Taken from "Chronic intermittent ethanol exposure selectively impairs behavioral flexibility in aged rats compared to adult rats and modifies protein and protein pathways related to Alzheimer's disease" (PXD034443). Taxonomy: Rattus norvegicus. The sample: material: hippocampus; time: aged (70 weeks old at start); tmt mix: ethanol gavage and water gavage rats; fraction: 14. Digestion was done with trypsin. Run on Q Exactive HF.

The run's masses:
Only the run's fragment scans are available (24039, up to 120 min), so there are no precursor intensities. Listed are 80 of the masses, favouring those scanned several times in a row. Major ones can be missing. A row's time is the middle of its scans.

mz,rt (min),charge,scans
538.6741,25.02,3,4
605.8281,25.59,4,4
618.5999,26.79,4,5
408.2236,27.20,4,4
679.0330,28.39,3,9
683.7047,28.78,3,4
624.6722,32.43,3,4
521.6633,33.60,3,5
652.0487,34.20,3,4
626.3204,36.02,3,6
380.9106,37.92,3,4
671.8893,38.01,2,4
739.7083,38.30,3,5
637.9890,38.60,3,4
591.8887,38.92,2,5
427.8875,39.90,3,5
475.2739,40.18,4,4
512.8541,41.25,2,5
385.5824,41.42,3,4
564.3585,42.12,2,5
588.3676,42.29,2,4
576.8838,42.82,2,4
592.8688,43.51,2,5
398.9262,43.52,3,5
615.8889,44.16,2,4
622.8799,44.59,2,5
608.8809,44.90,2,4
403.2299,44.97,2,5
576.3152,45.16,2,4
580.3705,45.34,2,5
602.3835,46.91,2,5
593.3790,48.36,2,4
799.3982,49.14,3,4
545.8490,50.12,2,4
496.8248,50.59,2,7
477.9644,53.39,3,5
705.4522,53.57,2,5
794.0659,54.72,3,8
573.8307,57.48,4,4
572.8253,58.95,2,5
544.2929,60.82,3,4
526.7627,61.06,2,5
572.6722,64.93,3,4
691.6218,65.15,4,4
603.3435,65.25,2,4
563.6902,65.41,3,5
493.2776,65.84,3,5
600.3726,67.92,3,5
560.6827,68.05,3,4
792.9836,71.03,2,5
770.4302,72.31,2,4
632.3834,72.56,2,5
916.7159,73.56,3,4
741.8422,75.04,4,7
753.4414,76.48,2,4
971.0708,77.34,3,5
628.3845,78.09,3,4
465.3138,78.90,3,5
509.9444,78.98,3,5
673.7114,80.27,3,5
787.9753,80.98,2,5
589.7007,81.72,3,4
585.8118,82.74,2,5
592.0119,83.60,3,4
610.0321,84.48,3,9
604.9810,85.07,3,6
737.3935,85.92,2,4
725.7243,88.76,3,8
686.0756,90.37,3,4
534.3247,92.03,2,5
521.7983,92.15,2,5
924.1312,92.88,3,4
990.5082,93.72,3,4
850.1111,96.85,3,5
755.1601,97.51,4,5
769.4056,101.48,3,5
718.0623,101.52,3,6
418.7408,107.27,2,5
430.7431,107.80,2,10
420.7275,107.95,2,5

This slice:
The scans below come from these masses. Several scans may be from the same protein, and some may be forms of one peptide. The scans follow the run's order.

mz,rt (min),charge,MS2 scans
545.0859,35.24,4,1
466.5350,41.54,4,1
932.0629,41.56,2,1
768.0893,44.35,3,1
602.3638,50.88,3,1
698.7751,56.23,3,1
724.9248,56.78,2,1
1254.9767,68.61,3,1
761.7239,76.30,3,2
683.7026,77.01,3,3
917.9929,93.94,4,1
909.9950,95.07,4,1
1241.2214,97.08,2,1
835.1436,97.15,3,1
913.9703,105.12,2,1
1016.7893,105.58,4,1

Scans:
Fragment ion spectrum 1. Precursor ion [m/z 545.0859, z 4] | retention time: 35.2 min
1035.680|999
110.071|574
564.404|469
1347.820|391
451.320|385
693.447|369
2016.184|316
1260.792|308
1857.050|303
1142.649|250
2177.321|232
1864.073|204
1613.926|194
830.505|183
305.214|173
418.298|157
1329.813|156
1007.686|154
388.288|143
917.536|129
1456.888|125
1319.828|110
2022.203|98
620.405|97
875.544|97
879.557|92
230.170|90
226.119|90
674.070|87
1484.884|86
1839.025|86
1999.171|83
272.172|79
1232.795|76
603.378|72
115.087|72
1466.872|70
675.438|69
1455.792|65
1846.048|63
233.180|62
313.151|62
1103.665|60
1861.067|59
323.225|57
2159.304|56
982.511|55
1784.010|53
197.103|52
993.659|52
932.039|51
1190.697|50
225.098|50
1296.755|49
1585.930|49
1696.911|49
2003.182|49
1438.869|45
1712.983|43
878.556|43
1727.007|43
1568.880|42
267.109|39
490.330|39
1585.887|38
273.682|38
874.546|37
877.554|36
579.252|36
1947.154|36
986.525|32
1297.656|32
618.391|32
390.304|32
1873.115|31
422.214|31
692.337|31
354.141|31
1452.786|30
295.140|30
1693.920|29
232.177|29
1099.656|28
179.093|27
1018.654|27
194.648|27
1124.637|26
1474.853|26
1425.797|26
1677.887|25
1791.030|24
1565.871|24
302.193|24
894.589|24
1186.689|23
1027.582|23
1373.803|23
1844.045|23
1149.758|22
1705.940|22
First choice: [TMTpro]-LQGK[TMTpro]PQSHELK[TMTpro] (secure, 99%)
Source protein: NudC domain containing 3 (Nudcd3, A0A8I6A4I4)
Peaks accounted for: 1035.680 -> b4; 110.071 -> Imm-H; 564.404 -> y2; 1347.820 -> b7; 451.320 -> y1; 693.447 -> y3; 1260.792 -> b6; 1142.649 -> y7; 2177.321 -> parent; 1613.926 -> b9; 830.505 -> y4; 305.214 -> whole tag; 418.298 -> b1; 1329.813 -> b7-H2O; 1007.686 -> a4; 917.536 -> y5; 1456.888 -> a8; 1319.828 -> a7; 226.119 -> int PQ; 1484.884 -> b8; 1232.795 -> a6; 603.378 -> b3; 1466.872 -> b8-H2O; 675.438 -> y3-H2O; 313.151 -> int PQS; 197.103 -> int SH-CO; 225.098 -> int SH; 1585.930 -> a9; 1727.007 -> b10; 267.109 -> int HE; 490.330 -> int GK[TMTpro]; 579.252 -> int PQSHE; 618.391 -> int QGK[TMTpro]; 390.304 -> a1; 692.337 -> int PQSHEL; 354.141 -> int SHE; 295.140 -> int PQS-H2O; 1018.654 -> b4-NH3; 1124.637 -> y7-H2O; 1027.582 -> y6-H2O

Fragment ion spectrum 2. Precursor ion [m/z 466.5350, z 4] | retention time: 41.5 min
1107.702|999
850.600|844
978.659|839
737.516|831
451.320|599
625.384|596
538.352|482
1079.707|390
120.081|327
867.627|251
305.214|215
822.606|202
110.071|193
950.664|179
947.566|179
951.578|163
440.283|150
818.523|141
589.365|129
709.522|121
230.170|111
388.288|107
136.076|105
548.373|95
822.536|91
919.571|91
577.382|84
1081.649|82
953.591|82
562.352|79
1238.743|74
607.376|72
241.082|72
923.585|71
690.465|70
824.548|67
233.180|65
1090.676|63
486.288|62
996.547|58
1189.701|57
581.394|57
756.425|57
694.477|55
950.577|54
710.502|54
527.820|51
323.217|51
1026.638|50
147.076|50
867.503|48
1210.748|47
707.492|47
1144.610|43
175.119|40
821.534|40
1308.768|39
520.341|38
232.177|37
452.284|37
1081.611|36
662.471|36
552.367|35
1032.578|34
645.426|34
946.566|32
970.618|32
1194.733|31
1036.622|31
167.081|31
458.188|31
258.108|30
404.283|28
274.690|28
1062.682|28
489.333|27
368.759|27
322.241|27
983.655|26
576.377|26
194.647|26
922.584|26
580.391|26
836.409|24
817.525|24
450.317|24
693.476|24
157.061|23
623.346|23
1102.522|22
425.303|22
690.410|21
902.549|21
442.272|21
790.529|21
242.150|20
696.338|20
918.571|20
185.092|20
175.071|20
First choice: [TMTpro]-K[TMTpro]LQEMSSK[TMTpro] (secure, 99%)
Source protein: Fatty acid synthase (Fasn, P12785)
Peaks accounted for: 1107.702 -> b4; 850.600 -> b2; 978.659 -> b3; 737.516 -> b1; 451.320 -> y1; 625.384 -> y3; 538.352 -> y2; 1079.707 -> a4; 305.214 -> whole tag; 822.606 -> a2; 950.664 -> a3; 709.522 -> a1; 1238.743 -> b5; 607.376 -> y3-H2O; 1090.676 -> b4-NH3; 756.425 -> y4; 147.076 -> int SS-CO; 1210.748 -> a5; 520.341 -> y2-H2O; 258.108 -> int QE; 157.061 -> int SS-H2O; 242.150 -> int LQ; 175.071 -> int SS

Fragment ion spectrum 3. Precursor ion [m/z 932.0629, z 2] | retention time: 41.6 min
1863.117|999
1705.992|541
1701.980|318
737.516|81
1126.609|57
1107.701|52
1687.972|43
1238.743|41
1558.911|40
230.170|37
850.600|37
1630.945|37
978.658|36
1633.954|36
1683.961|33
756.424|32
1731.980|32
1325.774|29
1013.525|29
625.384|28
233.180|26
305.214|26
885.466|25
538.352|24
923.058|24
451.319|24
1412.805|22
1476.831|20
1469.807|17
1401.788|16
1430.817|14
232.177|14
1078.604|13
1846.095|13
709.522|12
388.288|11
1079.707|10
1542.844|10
Same neutral mass as scan 2, at another charge and at about the same time. Shared peaks include that scan's b2, b3, b4, b5, y1, y2, y3 and y4.
First choice: [TMTpro]-K[TMTpro]LQEMSSK[TMTpro] (secure, 99%)
Source protein: Fatty acid synthase (Fasn, P12785)
Peaks accounted for: 1863.117 -> parent; 737.516 -> b1; 1126.609 -> y7; 1107.701 -> b4; 1238.743 -> b5; 850.600 -> b2; 978.658 -> b3; 756.424 -> y4; 1325.774 -> b6; 1013.525 -> y6; 625.384 -> y3; 305.214 -> whole tag; 885.466 -> y5; 538.352 -> y2; 923.058 -> parent-H2O 2+; 451.319 -> y1; 1412.805 -> b7; 709.522 -> a1; 1079.707 -> a4

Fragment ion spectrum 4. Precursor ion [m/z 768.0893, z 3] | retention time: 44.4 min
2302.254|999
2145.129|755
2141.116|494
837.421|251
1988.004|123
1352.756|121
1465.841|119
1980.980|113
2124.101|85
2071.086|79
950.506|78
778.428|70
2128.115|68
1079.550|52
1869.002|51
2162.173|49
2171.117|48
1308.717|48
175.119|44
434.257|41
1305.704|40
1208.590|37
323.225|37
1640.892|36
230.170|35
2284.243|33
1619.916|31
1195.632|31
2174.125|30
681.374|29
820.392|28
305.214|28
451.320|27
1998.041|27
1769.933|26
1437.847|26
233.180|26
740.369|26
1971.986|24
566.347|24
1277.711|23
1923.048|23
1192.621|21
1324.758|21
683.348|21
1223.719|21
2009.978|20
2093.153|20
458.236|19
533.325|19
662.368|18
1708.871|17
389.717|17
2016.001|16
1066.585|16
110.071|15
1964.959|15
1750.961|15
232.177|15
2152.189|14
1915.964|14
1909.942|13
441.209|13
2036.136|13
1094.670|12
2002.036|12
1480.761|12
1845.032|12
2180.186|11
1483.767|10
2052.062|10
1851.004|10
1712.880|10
First choice: [TMTpro]-EVEK[TMTpro]EELPGPQGPER (secure, 99%)
Source protein: NudC domain containing 3 (Nudcd3, A0A8I6A4I4)
Peaks accounted for: 2302.254 -> parent; 837.421 -> y8; 1352.756 -> b6; 1465.841 -> b7; 950.506 -> y9; 1079.550 -> y10; 1869.002 -> y14; 175.119 -> y1; 434.257 -> b1; 1208.590 -> y11; 1640.892 -> y12; 1619.916 -> b9; 820.392 -> y8-NH3; 305.214 -> whole tag; 1769.933 -> y13; 1437.847 -> a7; 740.369 -> y7; 1324.758 -> a6; 683.348 -> y6; 1223.719 -> b5; 458.236 -> y4; 533.325 -> b2; 662.368 -> b3; 441.209 -> y4-NH3; 1094.670 -> b4; 1845.032 -> b11; 1851.004 -> y14-H2O

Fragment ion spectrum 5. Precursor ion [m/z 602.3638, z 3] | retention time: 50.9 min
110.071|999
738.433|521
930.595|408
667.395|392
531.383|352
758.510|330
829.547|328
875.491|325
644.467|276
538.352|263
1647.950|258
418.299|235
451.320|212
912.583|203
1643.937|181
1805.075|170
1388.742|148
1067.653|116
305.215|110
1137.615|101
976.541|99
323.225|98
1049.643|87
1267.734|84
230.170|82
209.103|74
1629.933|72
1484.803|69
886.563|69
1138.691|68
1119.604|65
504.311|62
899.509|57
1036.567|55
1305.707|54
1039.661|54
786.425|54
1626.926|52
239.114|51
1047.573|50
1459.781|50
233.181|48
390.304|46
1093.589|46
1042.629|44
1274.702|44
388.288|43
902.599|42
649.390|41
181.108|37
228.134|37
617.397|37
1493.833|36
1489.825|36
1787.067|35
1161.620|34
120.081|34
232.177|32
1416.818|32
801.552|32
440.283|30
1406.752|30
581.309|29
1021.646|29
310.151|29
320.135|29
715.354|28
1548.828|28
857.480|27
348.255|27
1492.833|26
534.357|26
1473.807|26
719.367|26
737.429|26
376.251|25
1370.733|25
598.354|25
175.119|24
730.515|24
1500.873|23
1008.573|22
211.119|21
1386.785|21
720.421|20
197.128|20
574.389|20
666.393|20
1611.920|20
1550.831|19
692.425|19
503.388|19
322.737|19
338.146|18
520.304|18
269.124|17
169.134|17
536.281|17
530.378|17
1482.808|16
First choice: [TMTpro]-LILNATHAESK[TMTpro] (secure, 99%)
Source protein: 14-3-3 protein beta/alpha (Ywhab, P35213)
Peaks accounted for: 110.071 -> Imm-H; 738.433 -> y4; 930.595 -> b6; 667.395 -> y3; 531.383 -> b2; 758.510 -> b4; 829.547 -> b5; 875.491 -> y5; 644.467 -> b3; 538.352 -> y2; 418.299 -> b1; 451.320 -> y1; 912.583 -> b6-H2O; 1805.075 -> parent; 1067.653 -> b7; 305.215 -> whole tag; 976.541 -> y6; 1049.643 -> b7-H2O; 1267.734 -> b9; 209.103 -> int HA; 1138.691 -> b8; 1039.661 -> a7; 239.114 -> int TH; 1047.573 -> y7; 390.304 -> a1; 1274.702 -> y9; 902.599 -> a6; 649.390 -> y3-H2O; 181.108 -> int HA-CO; 228.134 -> int LN; 1161.620 -> y8; 801.552 -> a5; 581.309 -> y8 2+; 310.151 -> int ATH; 320.135 -> int HAE-H2O; 857.480 -> y5-H2O; 730.515 -> a4; 211.119 -> int TH-CO; 720.421 -> y4-H2O; 503.388 -> a2; 338.146 -> int HAE

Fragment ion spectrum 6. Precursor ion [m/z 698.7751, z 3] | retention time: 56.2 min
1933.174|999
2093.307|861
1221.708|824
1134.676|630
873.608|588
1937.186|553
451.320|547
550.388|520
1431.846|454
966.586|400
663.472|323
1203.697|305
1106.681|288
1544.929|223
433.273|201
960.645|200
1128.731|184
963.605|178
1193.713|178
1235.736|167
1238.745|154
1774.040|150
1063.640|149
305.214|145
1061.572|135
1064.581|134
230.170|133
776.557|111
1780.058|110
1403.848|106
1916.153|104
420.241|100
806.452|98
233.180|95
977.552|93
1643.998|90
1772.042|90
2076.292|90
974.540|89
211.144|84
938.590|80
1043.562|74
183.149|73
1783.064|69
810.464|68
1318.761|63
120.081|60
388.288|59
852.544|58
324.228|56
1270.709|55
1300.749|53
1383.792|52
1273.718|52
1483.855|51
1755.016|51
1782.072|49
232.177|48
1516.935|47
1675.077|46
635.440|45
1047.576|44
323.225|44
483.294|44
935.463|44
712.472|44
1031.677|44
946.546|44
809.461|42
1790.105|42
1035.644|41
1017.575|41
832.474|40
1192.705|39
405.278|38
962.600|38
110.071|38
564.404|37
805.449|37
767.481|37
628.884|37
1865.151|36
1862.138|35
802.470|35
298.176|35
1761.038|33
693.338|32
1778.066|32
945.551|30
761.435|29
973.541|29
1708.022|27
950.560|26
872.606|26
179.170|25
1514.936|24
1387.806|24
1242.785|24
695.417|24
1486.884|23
First choice: [TMTpro]-DK[TMTpro]NPASPLIVK[TMTpro] (secure, 99%)
Source protein: GPRIN family member 3 (Gprin3, A0ABK0LZG4)
Peaks accounted for: 1221.708 -> b6; 1134.676 -> b5; 873.608 -> y5; 451.320 -> y1; 550.388 -> y2; 1431.846 -> b8; 966.586 -> b3; 663.472 -> y3; 1203.697 -> b6-H2O; 1106.681 -> a5; 1544.929 -> b9; 960.645 -> y6; 1128.731 -> y8; 1193.713 -> a6; 1063.640 -> b4; 305.214 -> whole tag; 776.557 -> y4; 1403.848 -> a8; 420.241 -> b1; 1643.998 -> b10; 211.144 -> int PL; 938.590 -> a3; 183.149 -> int PL-CO; 1318.761 -> b7; 852.544 -> b2; 324.228 -> int PLI; 1300.749 -> b7-H2O; 1516.935 -> a9; 1675.077 -> y10; 1031.677 -> y7; 1035.644 -> a4; 298.176 -> int SPL; 1242.785 -> y9

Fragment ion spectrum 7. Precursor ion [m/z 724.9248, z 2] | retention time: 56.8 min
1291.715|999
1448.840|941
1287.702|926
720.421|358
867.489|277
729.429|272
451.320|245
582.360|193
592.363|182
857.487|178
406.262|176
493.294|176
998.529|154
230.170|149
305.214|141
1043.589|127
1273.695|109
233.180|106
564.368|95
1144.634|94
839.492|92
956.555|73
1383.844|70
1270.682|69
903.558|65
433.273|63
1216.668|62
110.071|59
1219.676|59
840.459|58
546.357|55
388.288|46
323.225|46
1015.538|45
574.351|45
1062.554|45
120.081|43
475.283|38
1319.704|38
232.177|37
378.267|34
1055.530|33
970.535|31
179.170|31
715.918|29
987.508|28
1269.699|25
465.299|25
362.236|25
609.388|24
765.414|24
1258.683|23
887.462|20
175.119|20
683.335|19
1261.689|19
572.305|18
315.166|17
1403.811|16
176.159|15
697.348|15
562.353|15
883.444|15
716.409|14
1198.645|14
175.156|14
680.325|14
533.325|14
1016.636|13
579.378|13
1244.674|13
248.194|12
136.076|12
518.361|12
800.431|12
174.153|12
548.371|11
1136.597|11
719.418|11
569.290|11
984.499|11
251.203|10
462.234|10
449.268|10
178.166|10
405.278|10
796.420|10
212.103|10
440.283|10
First choice: [TMTpro]-TSVQFMK[TMTpro] (secure, 99%)
Source protein: Fatty acid synthase (Fasn, P12785)
Peaks accounted for: 1448.840 -> parent; 720.421 -> b4; 867.489 -> b5; 729.429 -> y3; 451.320 -> y1; 582.360 -> y2; 592.363 -> b3; 857.487 -> y4; 406.262 -> b1; 493.294 -> b2; 998.529 -> b6; 305.214 -> whole tag; 1043.589 -> y6; 564.368 -> a3; 839.492 -> a5; 956.555 -> y5; 840.459 -> y4-NH3; 574.351 -> b3-H2O; 120.081 -> Imm-F; 475.283 -> b2-H2O; 378.267 -> a1; 970.535 -> a6; 715.918 -> parent-H2O 2+; 465.299 -> a2; 315.166 -> int SVQ; 716.409 -> parent-NH3 2+; 462.234 -> int SVQF

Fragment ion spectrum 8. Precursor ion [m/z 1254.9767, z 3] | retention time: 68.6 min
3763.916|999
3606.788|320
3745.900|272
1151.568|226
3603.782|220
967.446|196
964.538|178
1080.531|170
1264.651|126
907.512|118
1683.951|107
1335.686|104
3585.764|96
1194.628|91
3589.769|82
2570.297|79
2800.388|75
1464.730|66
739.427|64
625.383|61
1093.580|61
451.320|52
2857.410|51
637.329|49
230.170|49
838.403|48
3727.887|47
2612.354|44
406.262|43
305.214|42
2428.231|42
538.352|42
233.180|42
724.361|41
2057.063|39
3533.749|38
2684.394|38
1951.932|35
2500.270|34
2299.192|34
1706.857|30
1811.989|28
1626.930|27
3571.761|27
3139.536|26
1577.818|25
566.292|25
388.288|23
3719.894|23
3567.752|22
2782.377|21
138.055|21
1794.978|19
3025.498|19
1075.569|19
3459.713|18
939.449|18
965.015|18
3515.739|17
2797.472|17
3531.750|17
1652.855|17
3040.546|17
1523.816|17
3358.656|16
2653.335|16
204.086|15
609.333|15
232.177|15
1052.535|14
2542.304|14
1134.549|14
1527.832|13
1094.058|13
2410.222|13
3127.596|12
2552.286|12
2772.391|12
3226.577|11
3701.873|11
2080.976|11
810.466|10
First choice: [TMTpro]-TC[Carbamidomethyl]ASNELALAELEEDEGK[TMTpro]TEGPANSSK[TMTpro] (secure, 99%)
Source protein: Ras-related protein Rab-15 (Rab15, P35289)
Peaks accounted for: 1151.568 -> b8; 967.446 -> b6; 964.538 -> y7; 1080.531 -> b7; 1264.651 -> b9; 907.512 -> y6; 1683.951 -> y11; 1335.686 -> b10; 1194.628 -> y9; 1464.730 -> b11; 739.427 -> y4; 625.383 -> y3; 1093.580 -> y8; 451.320 -> y1; 637.329 -> b3; 838.403 -> b5; 2612.354 -> y19; 406.262 -> b1; 305.214 -> whole tag; 2428.231 -> y17; 538.352 -> y2; 724.361 -> b4; 2057.063 -> y14; 2299.192 -> y16; 1706.857 -> b13; 1626.930 -> y10; 1577.818 -> b12; 566.292 -> b2; 2782.377 -> b20-NH3; 1794.978 -> y12-H2O; 1075.569 -> y8-H2O; 939.449 -> a6; 2653.335 -> b19-NH3; 609.333 -> a3; 1052.535 -> a7; 1134.549 -> b8-NH3; 2410.222 -> y17-H2O; 2552.286 -> b18-NH3; 810.466 -> y5

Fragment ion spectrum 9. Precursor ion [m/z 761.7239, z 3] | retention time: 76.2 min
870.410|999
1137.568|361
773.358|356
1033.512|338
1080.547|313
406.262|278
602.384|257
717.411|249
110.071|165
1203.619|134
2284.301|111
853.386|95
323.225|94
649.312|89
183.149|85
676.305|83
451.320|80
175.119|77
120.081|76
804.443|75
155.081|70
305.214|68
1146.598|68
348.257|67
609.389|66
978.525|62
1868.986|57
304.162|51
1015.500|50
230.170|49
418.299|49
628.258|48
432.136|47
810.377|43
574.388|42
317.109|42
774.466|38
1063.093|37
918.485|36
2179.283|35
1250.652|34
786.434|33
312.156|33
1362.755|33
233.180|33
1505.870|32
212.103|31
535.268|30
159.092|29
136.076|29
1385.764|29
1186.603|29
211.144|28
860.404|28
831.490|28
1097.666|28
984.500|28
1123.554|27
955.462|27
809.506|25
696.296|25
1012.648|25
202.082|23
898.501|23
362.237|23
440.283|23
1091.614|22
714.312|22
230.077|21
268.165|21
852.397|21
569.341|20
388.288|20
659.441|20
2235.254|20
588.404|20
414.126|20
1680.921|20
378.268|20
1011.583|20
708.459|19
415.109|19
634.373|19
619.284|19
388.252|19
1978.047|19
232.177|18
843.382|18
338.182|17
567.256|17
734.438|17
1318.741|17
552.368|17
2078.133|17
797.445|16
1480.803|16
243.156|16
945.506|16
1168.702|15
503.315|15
First choice: [TMTpro]-TPVDSNDLGPLPPGWEER (secure, 99%)
Source protein: E3 ubiquitin-protein ligase NEDD4 (Nedd4, Q62940)
Peaks accounted for: 870.410 -> y7; 1137.568 -> y10; 773.358 -> y6; 1033.512 -> b7; 1080.547 -> y9; 406.262 -> b1; 602.384 -> b3; 717.411 -> b4; 1203.619 -> b9; 853.386 -> y7-NH3; 183.149 -> int PL-CO; 676.305 -> y5; 175.119 -> y1; 804.443 -> b5; 155.081 -> int GP; 305.214 -> whole tag; 1146.598 -> b8; 304.162 -> y2; 1015.500 -> b7-H2O; 628.258 -> int PVDSND; 432.136 -> int DSND; 574.388 -> a3; 317.109 -> int DSN; 918.485 -> b6; 1250.652 -> y11; 786.434 -> b5-H2O; 312.156 -> int PVD; 159.092 -> Imm-W; 211.144 -> int PL; 696.296 -> int PPGWEE; 202.082 -> int SN; 230.077 -> int ND; 268.165 -> int LGP; 852.397 -> y7-H2O; 378.268 -> a1; 619.284 -> y4; 567.256 -> int PPGWE; 503.315 -> b2

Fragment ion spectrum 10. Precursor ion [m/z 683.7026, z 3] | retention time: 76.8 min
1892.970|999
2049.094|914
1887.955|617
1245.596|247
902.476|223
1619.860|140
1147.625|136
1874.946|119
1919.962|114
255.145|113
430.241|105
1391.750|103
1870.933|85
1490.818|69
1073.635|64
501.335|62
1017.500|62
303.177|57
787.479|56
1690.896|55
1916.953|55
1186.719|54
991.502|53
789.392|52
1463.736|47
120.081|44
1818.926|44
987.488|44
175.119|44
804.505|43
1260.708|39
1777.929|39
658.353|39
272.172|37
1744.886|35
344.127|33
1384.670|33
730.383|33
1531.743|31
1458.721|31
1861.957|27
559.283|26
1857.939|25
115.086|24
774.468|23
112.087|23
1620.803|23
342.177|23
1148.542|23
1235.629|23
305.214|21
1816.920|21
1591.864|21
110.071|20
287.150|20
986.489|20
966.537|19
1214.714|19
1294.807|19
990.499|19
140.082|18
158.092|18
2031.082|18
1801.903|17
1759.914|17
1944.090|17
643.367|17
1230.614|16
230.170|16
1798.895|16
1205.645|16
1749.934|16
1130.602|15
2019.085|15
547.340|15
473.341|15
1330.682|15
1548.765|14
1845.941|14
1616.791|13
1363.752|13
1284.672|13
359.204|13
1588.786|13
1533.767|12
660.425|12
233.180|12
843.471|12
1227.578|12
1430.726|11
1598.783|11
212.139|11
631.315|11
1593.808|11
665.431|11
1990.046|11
First choice: [TMTpro]-PVFRPMDLMVEASPR (secure, 99%)
Source protein: Serine/threonine-protein phosphatase 2A 55 kDa regulatory subunit B alpha isoform (Ppp2r2a, P36876)
Peaks accounted for: 2049.094 -> parent; 1245.596 -> y11; 902.476 -> y8; 1619.860 -> b11; 1147.625 -> b7; 255.145 -> y2-NH3; 430.241 -> y4; 1391.750 -> b9; 1490.818 -> b10; 501.335 -> b2; 1017.500 -> y9; 787.479 -> b4-NH3; 1690.896 -> b12; 789.392 -> y7; 120.081 -> Imm-F; 175.119 -> y1; 804.505 -> b4; 1260.708 -> b8; 1777.929 -> b13; 658.353 -> y6; 272.172 -> y2; 344.127 -> int PMD; 1384.670 -> y12-NH3; 1531.743 -> y13-NH3; 559.283 -> y5; 112.087 -> Imm-R-NH3; 342.177 -> y3-NH3; 1148.542 -> y10; 305.214 -> whole tag; 1591.864 -> a11; 158.092 -> y1-NH3; 1759.914 -> b13-H2O; 1749.934 -> a13; 1130.602 -> b7-NH3; 473.341 -> a2; 1548.765 -> y13; 1363.752 -> a9; 359.204 -> y3; 1227.578 -> y11-H2O

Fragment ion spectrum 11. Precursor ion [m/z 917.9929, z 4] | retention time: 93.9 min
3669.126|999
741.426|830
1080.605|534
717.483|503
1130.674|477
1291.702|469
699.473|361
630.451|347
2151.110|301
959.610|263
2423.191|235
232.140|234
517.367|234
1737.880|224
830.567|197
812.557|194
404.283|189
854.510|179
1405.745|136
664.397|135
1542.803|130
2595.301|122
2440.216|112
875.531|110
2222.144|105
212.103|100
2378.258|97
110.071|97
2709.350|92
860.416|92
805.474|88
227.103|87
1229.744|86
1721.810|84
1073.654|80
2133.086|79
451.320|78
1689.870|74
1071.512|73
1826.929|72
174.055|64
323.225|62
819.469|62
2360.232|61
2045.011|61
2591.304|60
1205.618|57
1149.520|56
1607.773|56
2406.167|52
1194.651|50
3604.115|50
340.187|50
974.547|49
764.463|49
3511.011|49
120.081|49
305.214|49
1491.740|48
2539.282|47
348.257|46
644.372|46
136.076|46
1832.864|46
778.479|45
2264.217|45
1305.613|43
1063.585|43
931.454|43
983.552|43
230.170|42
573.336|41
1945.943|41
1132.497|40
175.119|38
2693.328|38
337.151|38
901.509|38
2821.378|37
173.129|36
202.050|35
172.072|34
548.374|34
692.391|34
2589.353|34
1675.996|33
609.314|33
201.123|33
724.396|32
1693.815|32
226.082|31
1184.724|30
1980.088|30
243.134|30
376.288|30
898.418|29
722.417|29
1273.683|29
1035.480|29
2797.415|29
First choice: [TMTpro]-VLLSLENGVW[Dioxidation]APNLHFHNPNPEIPALLDGR (probable, 90%)
Source protein: Fatty acid synthase (Fasn, P12785)
Peaks accounted for: 741.426 -> y7; 1080.605 -> y10; 717.483 -> b4; 1130.674 -> b8; 1291.702 -> y12; 699.473 -> b4-H2O; 630.451 -> b3; 2151.110 -> y19; 959.610 -> b6; 2423.191 -> y21-NH3; 232.140 -> y2; 517.367 -> b2; 830.567 -> b5; 812.557 -> b5-H2O; 404.283 -> b1; 854.510 -> y8; 1405.745 -> y13; 1542.803 -> y14; 2440.216 -> y21; 2222.144 -> y20; 212.103 -> int PN; 2378.258 -> b18; 110.071 -> Imm-H; 227.103 -> int PE; 1229.744 -> b9; 1073.654 -> b7; 2133.086 -> y19-H2O; 1689.870 -> y15; 1826.929 -> y16; 2360.232 -> b18-H2O; 1194.651 -> y11; 340.187 -> int PEI; 120.081 -> Imm-F; 305.214 -> whole tag; 2539.282 -> y22; 644.372 -> y6; 2264.217 -> b17; 1063.585 -> y10-NH3; 983.552 -> y9; 573.336 -> y5; 175.119 -> y1; 2693.328 -> y24-NH3; 2821.378 -> y25-H2O; 173.129 -> int LS-CO; 172.072 -> int NG; 2589.353 -> b20; 609.314 -> int PNLHF; 201.123 -> int LS; 724.396 -> y7-NH3; 1980.088 -> b15; 243.134 -> int LE; 376.288 -> a1; 1273.683 -> y12-H2O

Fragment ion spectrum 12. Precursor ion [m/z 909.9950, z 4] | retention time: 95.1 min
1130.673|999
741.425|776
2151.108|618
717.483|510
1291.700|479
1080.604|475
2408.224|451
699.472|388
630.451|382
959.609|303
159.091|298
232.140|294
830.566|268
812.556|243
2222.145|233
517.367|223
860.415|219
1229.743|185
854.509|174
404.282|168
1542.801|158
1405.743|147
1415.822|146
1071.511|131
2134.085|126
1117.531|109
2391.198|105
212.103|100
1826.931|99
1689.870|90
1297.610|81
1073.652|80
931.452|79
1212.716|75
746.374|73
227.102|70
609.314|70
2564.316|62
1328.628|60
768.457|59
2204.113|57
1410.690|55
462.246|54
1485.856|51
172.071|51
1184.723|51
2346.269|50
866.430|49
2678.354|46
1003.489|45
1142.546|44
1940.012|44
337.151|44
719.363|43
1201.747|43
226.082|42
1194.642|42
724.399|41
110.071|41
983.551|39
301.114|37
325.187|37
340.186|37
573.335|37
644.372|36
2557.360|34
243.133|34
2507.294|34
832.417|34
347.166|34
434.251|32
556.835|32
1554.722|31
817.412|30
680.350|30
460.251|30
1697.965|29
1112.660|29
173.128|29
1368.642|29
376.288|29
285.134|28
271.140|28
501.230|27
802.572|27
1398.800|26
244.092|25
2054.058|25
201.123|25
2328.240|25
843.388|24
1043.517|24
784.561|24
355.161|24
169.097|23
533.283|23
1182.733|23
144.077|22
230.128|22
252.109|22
Against scan 11, the neutral mass is about 31.99 Da lighter. Recurring here: scan 11's y11, y12, y13, y14, y15, y16, y19 and y20. Moved by the same mass: that scan's b18 to 2346.269, b20 to 2557.360, y21 to 2408.224, y22 to 2507.294.
First choice: [TMTpro]-VLLSLENGVWAPNLHFHNPNPEIPALLDGR (secure, 99%)
Source protein: Fatty acid synthase (Fasn, P12785)
Peaks accounted for: 1130.673 -> b8; 741.425 -> y7; 2151.108 -> y19; 717.483 -> b4; 1291.700 -> y12; 1080.604 -> y10; 2408.224 -> y21; 699.472 -> b4-H2O; 630.451 -> b3; 959.609 -> b6; 159.091 -> Imm-W; 232.140 -> y2; 830.566 -> b5; 812.556 -> b5-H2O; 2222.145 -> y20; 517.367 -> b2; 1229.743 -> b9; 854.509 -> y8; 404.282 -> b1; 1542.801 -> y14; 1405.743 -> y13; 1415.822 -> b10; 2134.085 -> y19-NH3; 2391.198 -> y21-NH3; 212.103 -> int PN; 1826.931 -> y16; 1689.870 -> y15; 1073.652 -> b7; 1212.716 -> b9-NH3; 746.374 -> int PNLHFH; 227.102 -> int PE; 609.314 -> int PNLHF; 2564.316 -> y23; 462.246 -> int PNLH; 172.071 -> int NG; 2346.269 -> b18; 2678.354 -> y24; 1940.012 -> y17; 1201.747 -> a9; 226.082 -> int EN-H2O; 1194.642 -> y11; 724.399 -> y7-NH3; 110.071 -> Imm-H; 983.551 -> y9; 301.114 -> int ENG; 325.187 -> int PNL; 340.186 -> int PEI; 573.335 -> y5; 644.372 -> y6; 2557.360 -> b20; 243.133 -> int LE; 2507.294 -> y22; 347.166 -> y3; 460.251 -> y4; 1697.965 -> b13; 1112.660 -> b8-H2O; 173.128 -> int LS-CO; 376.288 -> a1; 285.134 -> int HF; 271.140 -> int NGV; 802.572 -> a5; 1398.800 -> b10-NH3; 244.092 -> int EN; 2054.058 -> y18; 201.123 -> int LS; 2328.240 -> b18-H2O; 169.097 -> int AP; 144.077 -> int NG-CO; 252.109 -> int HN

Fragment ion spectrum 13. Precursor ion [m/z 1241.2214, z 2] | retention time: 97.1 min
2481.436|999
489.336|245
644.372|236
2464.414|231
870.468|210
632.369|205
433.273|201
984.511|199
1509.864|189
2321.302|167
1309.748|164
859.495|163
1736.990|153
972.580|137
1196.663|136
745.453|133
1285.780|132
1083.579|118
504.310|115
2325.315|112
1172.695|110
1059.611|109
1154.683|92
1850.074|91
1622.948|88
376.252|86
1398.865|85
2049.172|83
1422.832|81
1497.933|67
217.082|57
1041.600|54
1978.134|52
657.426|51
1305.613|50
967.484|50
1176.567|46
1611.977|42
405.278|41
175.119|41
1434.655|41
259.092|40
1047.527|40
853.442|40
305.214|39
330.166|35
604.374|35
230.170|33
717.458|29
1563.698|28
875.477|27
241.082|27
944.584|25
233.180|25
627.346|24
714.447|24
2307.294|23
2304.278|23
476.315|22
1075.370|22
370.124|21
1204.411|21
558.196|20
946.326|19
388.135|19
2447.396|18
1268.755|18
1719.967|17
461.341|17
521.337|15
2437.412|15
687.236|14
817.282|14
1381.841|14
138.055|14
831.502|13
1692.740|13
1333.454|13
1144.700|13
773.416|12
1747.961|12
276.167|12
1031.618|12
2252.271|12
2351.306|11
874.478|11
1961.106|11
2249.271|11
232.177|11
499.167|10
First choice: [TMTpro]-QAQLNLSILLVNPEGPTLTR (secure, 99%)
Source protein: Fatty acid synthase (Fasn, P12785)
Peaks accounted for: 2481.436 -> parent; 644.372 -> y6; 870.468 -> y8; 632.369 -> b3; 433.273 -> b1; 984.511 -> y9; 1509.864 -> y14; 1309.748 -> y12; 859.495 -> b5; 1736.990 -> y16; 972.580 -> b6; 1196.663 -> y11; 745.453 -> b4; 1285.780 -> b9; 1083.579 -> y10; 504.310 -> b2; 1172.695 -> b8; 1059.611 -> b7; 1154.683 -> b8-H2O; 1850.074 -> y17; 1622.948 -> y15; 1398.865 -> b10; 2049.172 -> y19; 1422.832 -> y13; 1497.933 -> b11; 1041.600 -> b7-H2O; 1978.134 -> y18; 967.484 -> y9-NH3; 1611.977 -> b12; 405.278 -> a1; 175.119 -> y1; 853.442 -> y8-NH3; 305.214 -> whole tag; 604.374 -> a3; 717.458 -> a4; 944.584 -> a6; 627.346 -> y6-NH3; 476.315 -> a2; 1268.755 -> b9-NH3; 1719.967 -> y16-NH3; 1381.841 -> b10-NH3; 831.502 -> a5; 1144.700 -> a8; 773.416 -> y7; 276.167 -> y2; 1031.618 -> a7; 1961.106 -> y18-NH3

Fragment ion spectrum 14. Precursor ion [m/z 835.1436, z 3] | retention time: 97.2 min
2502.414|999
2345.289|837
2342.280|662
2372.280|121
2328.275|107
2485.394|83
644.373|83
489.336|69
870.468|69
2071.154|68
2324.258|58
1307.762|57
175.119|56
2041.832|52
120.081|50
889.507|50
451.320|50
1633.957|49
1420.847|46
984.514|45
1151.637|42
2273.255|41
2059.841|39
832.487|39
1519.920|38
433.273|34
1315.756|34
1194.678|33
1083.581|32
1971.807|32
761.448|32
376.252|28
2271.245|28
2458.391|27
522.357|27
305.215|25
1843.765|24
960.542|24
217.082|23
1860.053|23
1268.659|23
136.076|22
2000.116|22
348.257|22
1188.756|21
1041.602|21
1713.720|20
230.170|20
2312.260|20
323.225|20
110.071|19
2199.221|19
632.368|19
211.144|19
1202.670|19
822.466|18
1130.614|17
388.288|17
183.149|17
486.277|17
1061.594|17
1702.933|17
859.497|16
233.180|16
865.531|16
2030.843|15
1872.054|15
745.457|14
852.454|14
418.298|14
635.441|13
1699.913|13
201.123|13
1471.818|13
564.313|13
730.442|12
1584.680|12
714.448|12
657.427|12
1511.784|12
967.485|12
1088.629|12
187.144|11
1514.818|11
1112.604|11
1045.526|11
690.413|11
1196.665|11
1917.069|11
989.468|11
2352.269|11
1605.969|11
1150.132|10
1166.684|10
First choice: unidentified

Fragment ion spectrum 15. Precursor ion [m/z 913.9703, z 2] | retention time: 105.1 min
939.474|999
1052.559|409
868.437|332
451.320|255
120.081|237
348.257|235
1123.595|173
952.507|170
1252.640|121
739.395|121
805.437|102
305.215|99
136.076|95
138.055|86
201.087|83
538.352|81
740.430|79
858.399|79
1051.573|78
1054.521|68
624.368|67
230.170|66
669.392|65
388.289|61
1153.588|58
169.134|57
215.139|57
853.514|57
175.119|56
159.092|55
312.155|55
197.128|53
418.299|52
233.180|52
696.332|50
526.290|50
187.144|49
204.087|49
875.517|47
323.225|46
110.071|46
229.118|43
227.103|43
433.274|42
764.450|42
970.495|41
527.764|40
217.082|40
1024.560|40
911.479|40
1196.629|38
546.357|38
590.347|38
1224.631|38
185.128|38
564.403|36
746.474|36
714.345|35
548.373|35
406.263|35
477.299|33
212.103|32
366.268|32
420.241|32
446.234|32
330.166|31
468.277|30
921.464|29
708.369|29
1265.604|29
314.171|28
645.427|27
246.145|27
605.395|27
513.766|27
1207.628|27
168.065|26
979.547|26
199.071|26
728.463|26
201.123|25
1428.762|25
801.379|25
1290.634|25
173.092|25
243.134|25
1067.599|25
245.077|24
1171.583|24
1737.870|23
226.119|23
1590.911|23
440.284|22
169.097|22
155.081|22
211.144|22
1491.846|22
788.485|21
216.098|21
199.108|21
First choice: [TMTpro]-TAFDEAIAELDTLN (secure, 99%)
Source protein: 14-3-3 protein beta/alpha (Ywhab, P35213) (or a close relative)
Peaks accounted for: 939.474 -> b6; 1052.559 -> b7; 868.437 -> b5; 120.081 -> Imm-F; 1123.595 -> b8; 1252.640 -> b9; 739.395 -> b4; 305.215 -> whole tag; 624.368 -> b3; 229.118 -> y2-NH3; 1024.560 -> a7; 911.479 -> a6; 406.263 -> b1; 477.299 -> b2; 330.166 -> y3-NH3; 921.464 -> b6-H2O; 314.171 -> int EAI; 246.145 -> y2

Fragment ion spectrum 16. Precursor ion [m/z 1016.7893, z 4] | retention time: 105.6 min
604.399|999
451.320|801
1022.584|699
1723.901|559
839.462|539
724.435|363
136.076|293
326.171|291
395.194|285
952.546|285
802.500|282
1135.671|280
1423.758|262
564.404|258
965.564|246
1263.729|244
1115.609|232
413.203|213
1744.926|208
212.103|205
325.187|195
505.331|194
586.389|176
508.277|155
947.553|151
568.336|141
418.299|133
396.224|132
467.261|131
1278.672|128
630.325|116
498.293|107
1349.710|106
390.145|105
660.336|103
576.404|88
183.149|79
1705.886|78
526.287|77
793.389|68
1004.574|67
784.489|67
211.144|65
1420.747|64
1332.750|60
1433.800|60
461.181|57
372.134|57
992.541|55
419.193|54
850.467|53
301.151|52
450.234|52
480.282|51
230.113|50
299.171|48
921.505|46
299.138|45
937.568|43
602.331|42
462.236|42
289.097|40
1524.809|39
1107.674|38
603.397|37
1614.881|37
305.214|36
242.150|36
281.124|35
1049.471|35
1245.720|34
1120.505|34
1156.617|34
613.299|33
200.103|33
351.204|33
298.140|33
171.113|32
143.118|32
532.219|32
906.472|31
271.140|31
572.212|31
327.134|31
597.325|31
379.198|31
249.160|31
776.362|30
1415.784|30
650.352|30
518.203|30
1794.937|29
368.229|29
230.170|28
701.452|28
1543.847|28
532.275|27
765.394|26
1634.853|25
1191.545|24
First choice: [TMTpro]-LSVPTYGLQC[Carbamidomethyl]TQAAPLDSIPNLAAYYIDC[Carbamidomethyl]IK[TMTpro] (secure, 99%)
Source protein: Fatty acid synthase (Fasn, P12785)
Peaks accounted for: 604.399 -> b3; 451.320 -> y1; 1022.584 -> b7; 1723.901 -> b13; 839.462 -> y4; 724.435 -> y3; 136.076 -> Imm-Y; 326.171 -> int PLD; 952.546 -> y5; 802.500 -> b5; 1135.671 -> b8; 1423.758 -> b10; 564.404 -> y2; 965.564 -> b6; 1263.729 -> b9; 1115.609 -> y6; 413.203 -> int PLDS; 1744.926 -> y12; 212.103 -> int PN; 325.187 -> int IPN; 505.331 -> b2; 586.389 -> b3-H2O; 947.553 -> b6-H2O; 418.299 -> b1; 396.224 -> int PNLA; 467.261 -> int PNLAA; 1278.672 -> y7; 630.325 -> int PNLAAY; 1349.710 -> y8; 390.145 -> int QC[Carbamidomethyl]T; 660.336 -> int PTYGLQ; 576.404 -> a3; 183.149 -> int PL-CO; 1705.886 -> b13-H2O; 526.287 -> int PLDSI; 1004.574 -> b7-H2O; 784.489 -> b5-H2O; 211.144 -> int PL; 1420.747 -> y9; 461.181 -> int C[Carbamidomethyl]TQA; 372.134 -> int QC[Carbamidomethyl]T-H2O; 419.193 -> int PTYG; 301.151 -> int TQA; 230.113 -> int TQ; 299.171 -> int GLQ; 299.138 -> int YY-CO; 937.568 -> a6; 462.236 -> int YGLQ; 289.097 -> int QC[Carbamidomethyl]; 1524.809 -> b11; 1107.674 -> a8; 305.214 -> whole tag; 242.150 -> int LQ; 1245.720 -> b9-H2O; 200.103 -> int QA; 171.113 -> int GL; 143.118 -> int GL-CO; 271.140 -> int QAA; 327.134 -> int YY; 518.203 -> int QC[Carbamidomethyl]TQ; 1794.937 -> b14; 701.452 -> b4; 532.275 -> int PTYGL; 1634.853 -> b12-H2O

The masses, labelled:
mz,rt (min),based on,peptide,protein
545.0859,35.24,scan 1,[TMTpro]-LQGK[TMTpro]PQSHELK[TMTpro],Nudcd3
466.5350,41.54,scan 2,[TMTpro]-K[TMTpro]LQEMSSK[TMTpro],Fasn
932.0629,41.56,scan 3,[TMTpro]-K[TMTpro]LQEMSSK[TMTpro],Fasn
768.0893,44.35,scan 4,[TMTpro]-EVEK[TMTpro]EELPGPQGPER,Nudcd3
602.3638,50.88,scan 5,[TMTpro]-LILNATHAESK[TMTpro],Ywhab
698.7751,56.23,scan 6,[TMTpro]-DK[TMTpro]NPASPLIVK[TMTpro],Gprin3
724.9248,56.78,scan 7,[TMTpro]-TSVQFMK[TMTpro],Fasn
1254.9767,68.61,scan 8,[TMTpro]-TC[Carbamidomethyl]ASNELALAELEEDEGK[TMTpro]TEGPANSSK[TMTpro],Rab15
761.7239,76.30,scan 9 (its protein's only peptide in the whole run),[TMTpro]-TPVDSNDLGPLPPGWEER,Nedd4 (rests on one peptide)
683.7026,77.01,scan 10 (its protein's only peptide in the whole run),[TMTpro]-PVFRPMDLMVEASPR,Ppp2r2a (rests on one peptide)
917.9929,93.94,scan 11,[TMTpro]-VLLSLENGVW[Dioxidation]APNLHFHNPNPEIPALLDGR,Fasn
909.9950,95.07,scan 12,[TMTpro]-VLLSLENGVWAPNLHFHNPNPEIPALLDGR,Fasn
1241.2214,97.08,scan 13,[TMTpro]-QAQLNLSILLVNPEGPTLTR,Fasn
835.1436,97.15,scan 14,unlabelled,-
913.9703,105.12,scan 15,[TMTpro]-TAFDEAIAELDTLN,Ywhab (or a close relative)
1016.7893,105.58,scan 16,[TMTpro]-LSVPTYGLQC[Carbamidomethyl]TQAAPLDSIPNLAAYYIDC[Carbamidomethyl]IK[TMTpro],Fasn

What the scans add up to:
- Scans 1 and 4: 2 peptides of NudC domain containing 3 (Nudcd3, A0A8I6A4I4). These scans cover residues 128-142 and 318-328 of its 363 residues.
- Scans 2, 3, 7, 11, 12, 13 and 16: 5 peptides of Fatty acid synthase (Fasn, P12785). These scans cover residues 196-202, 344-373, 2181-2188, 2208-2227 and 2258-2288 of its 2505 residues.
- Scans 5 and 15: 2 peptides of 14-3-3 protein beta/alpha (Ywhab, P35213). These scans cover residues 107-117 and 196-209 of its 246 residues. 1 of the peptides could also come from a close relative.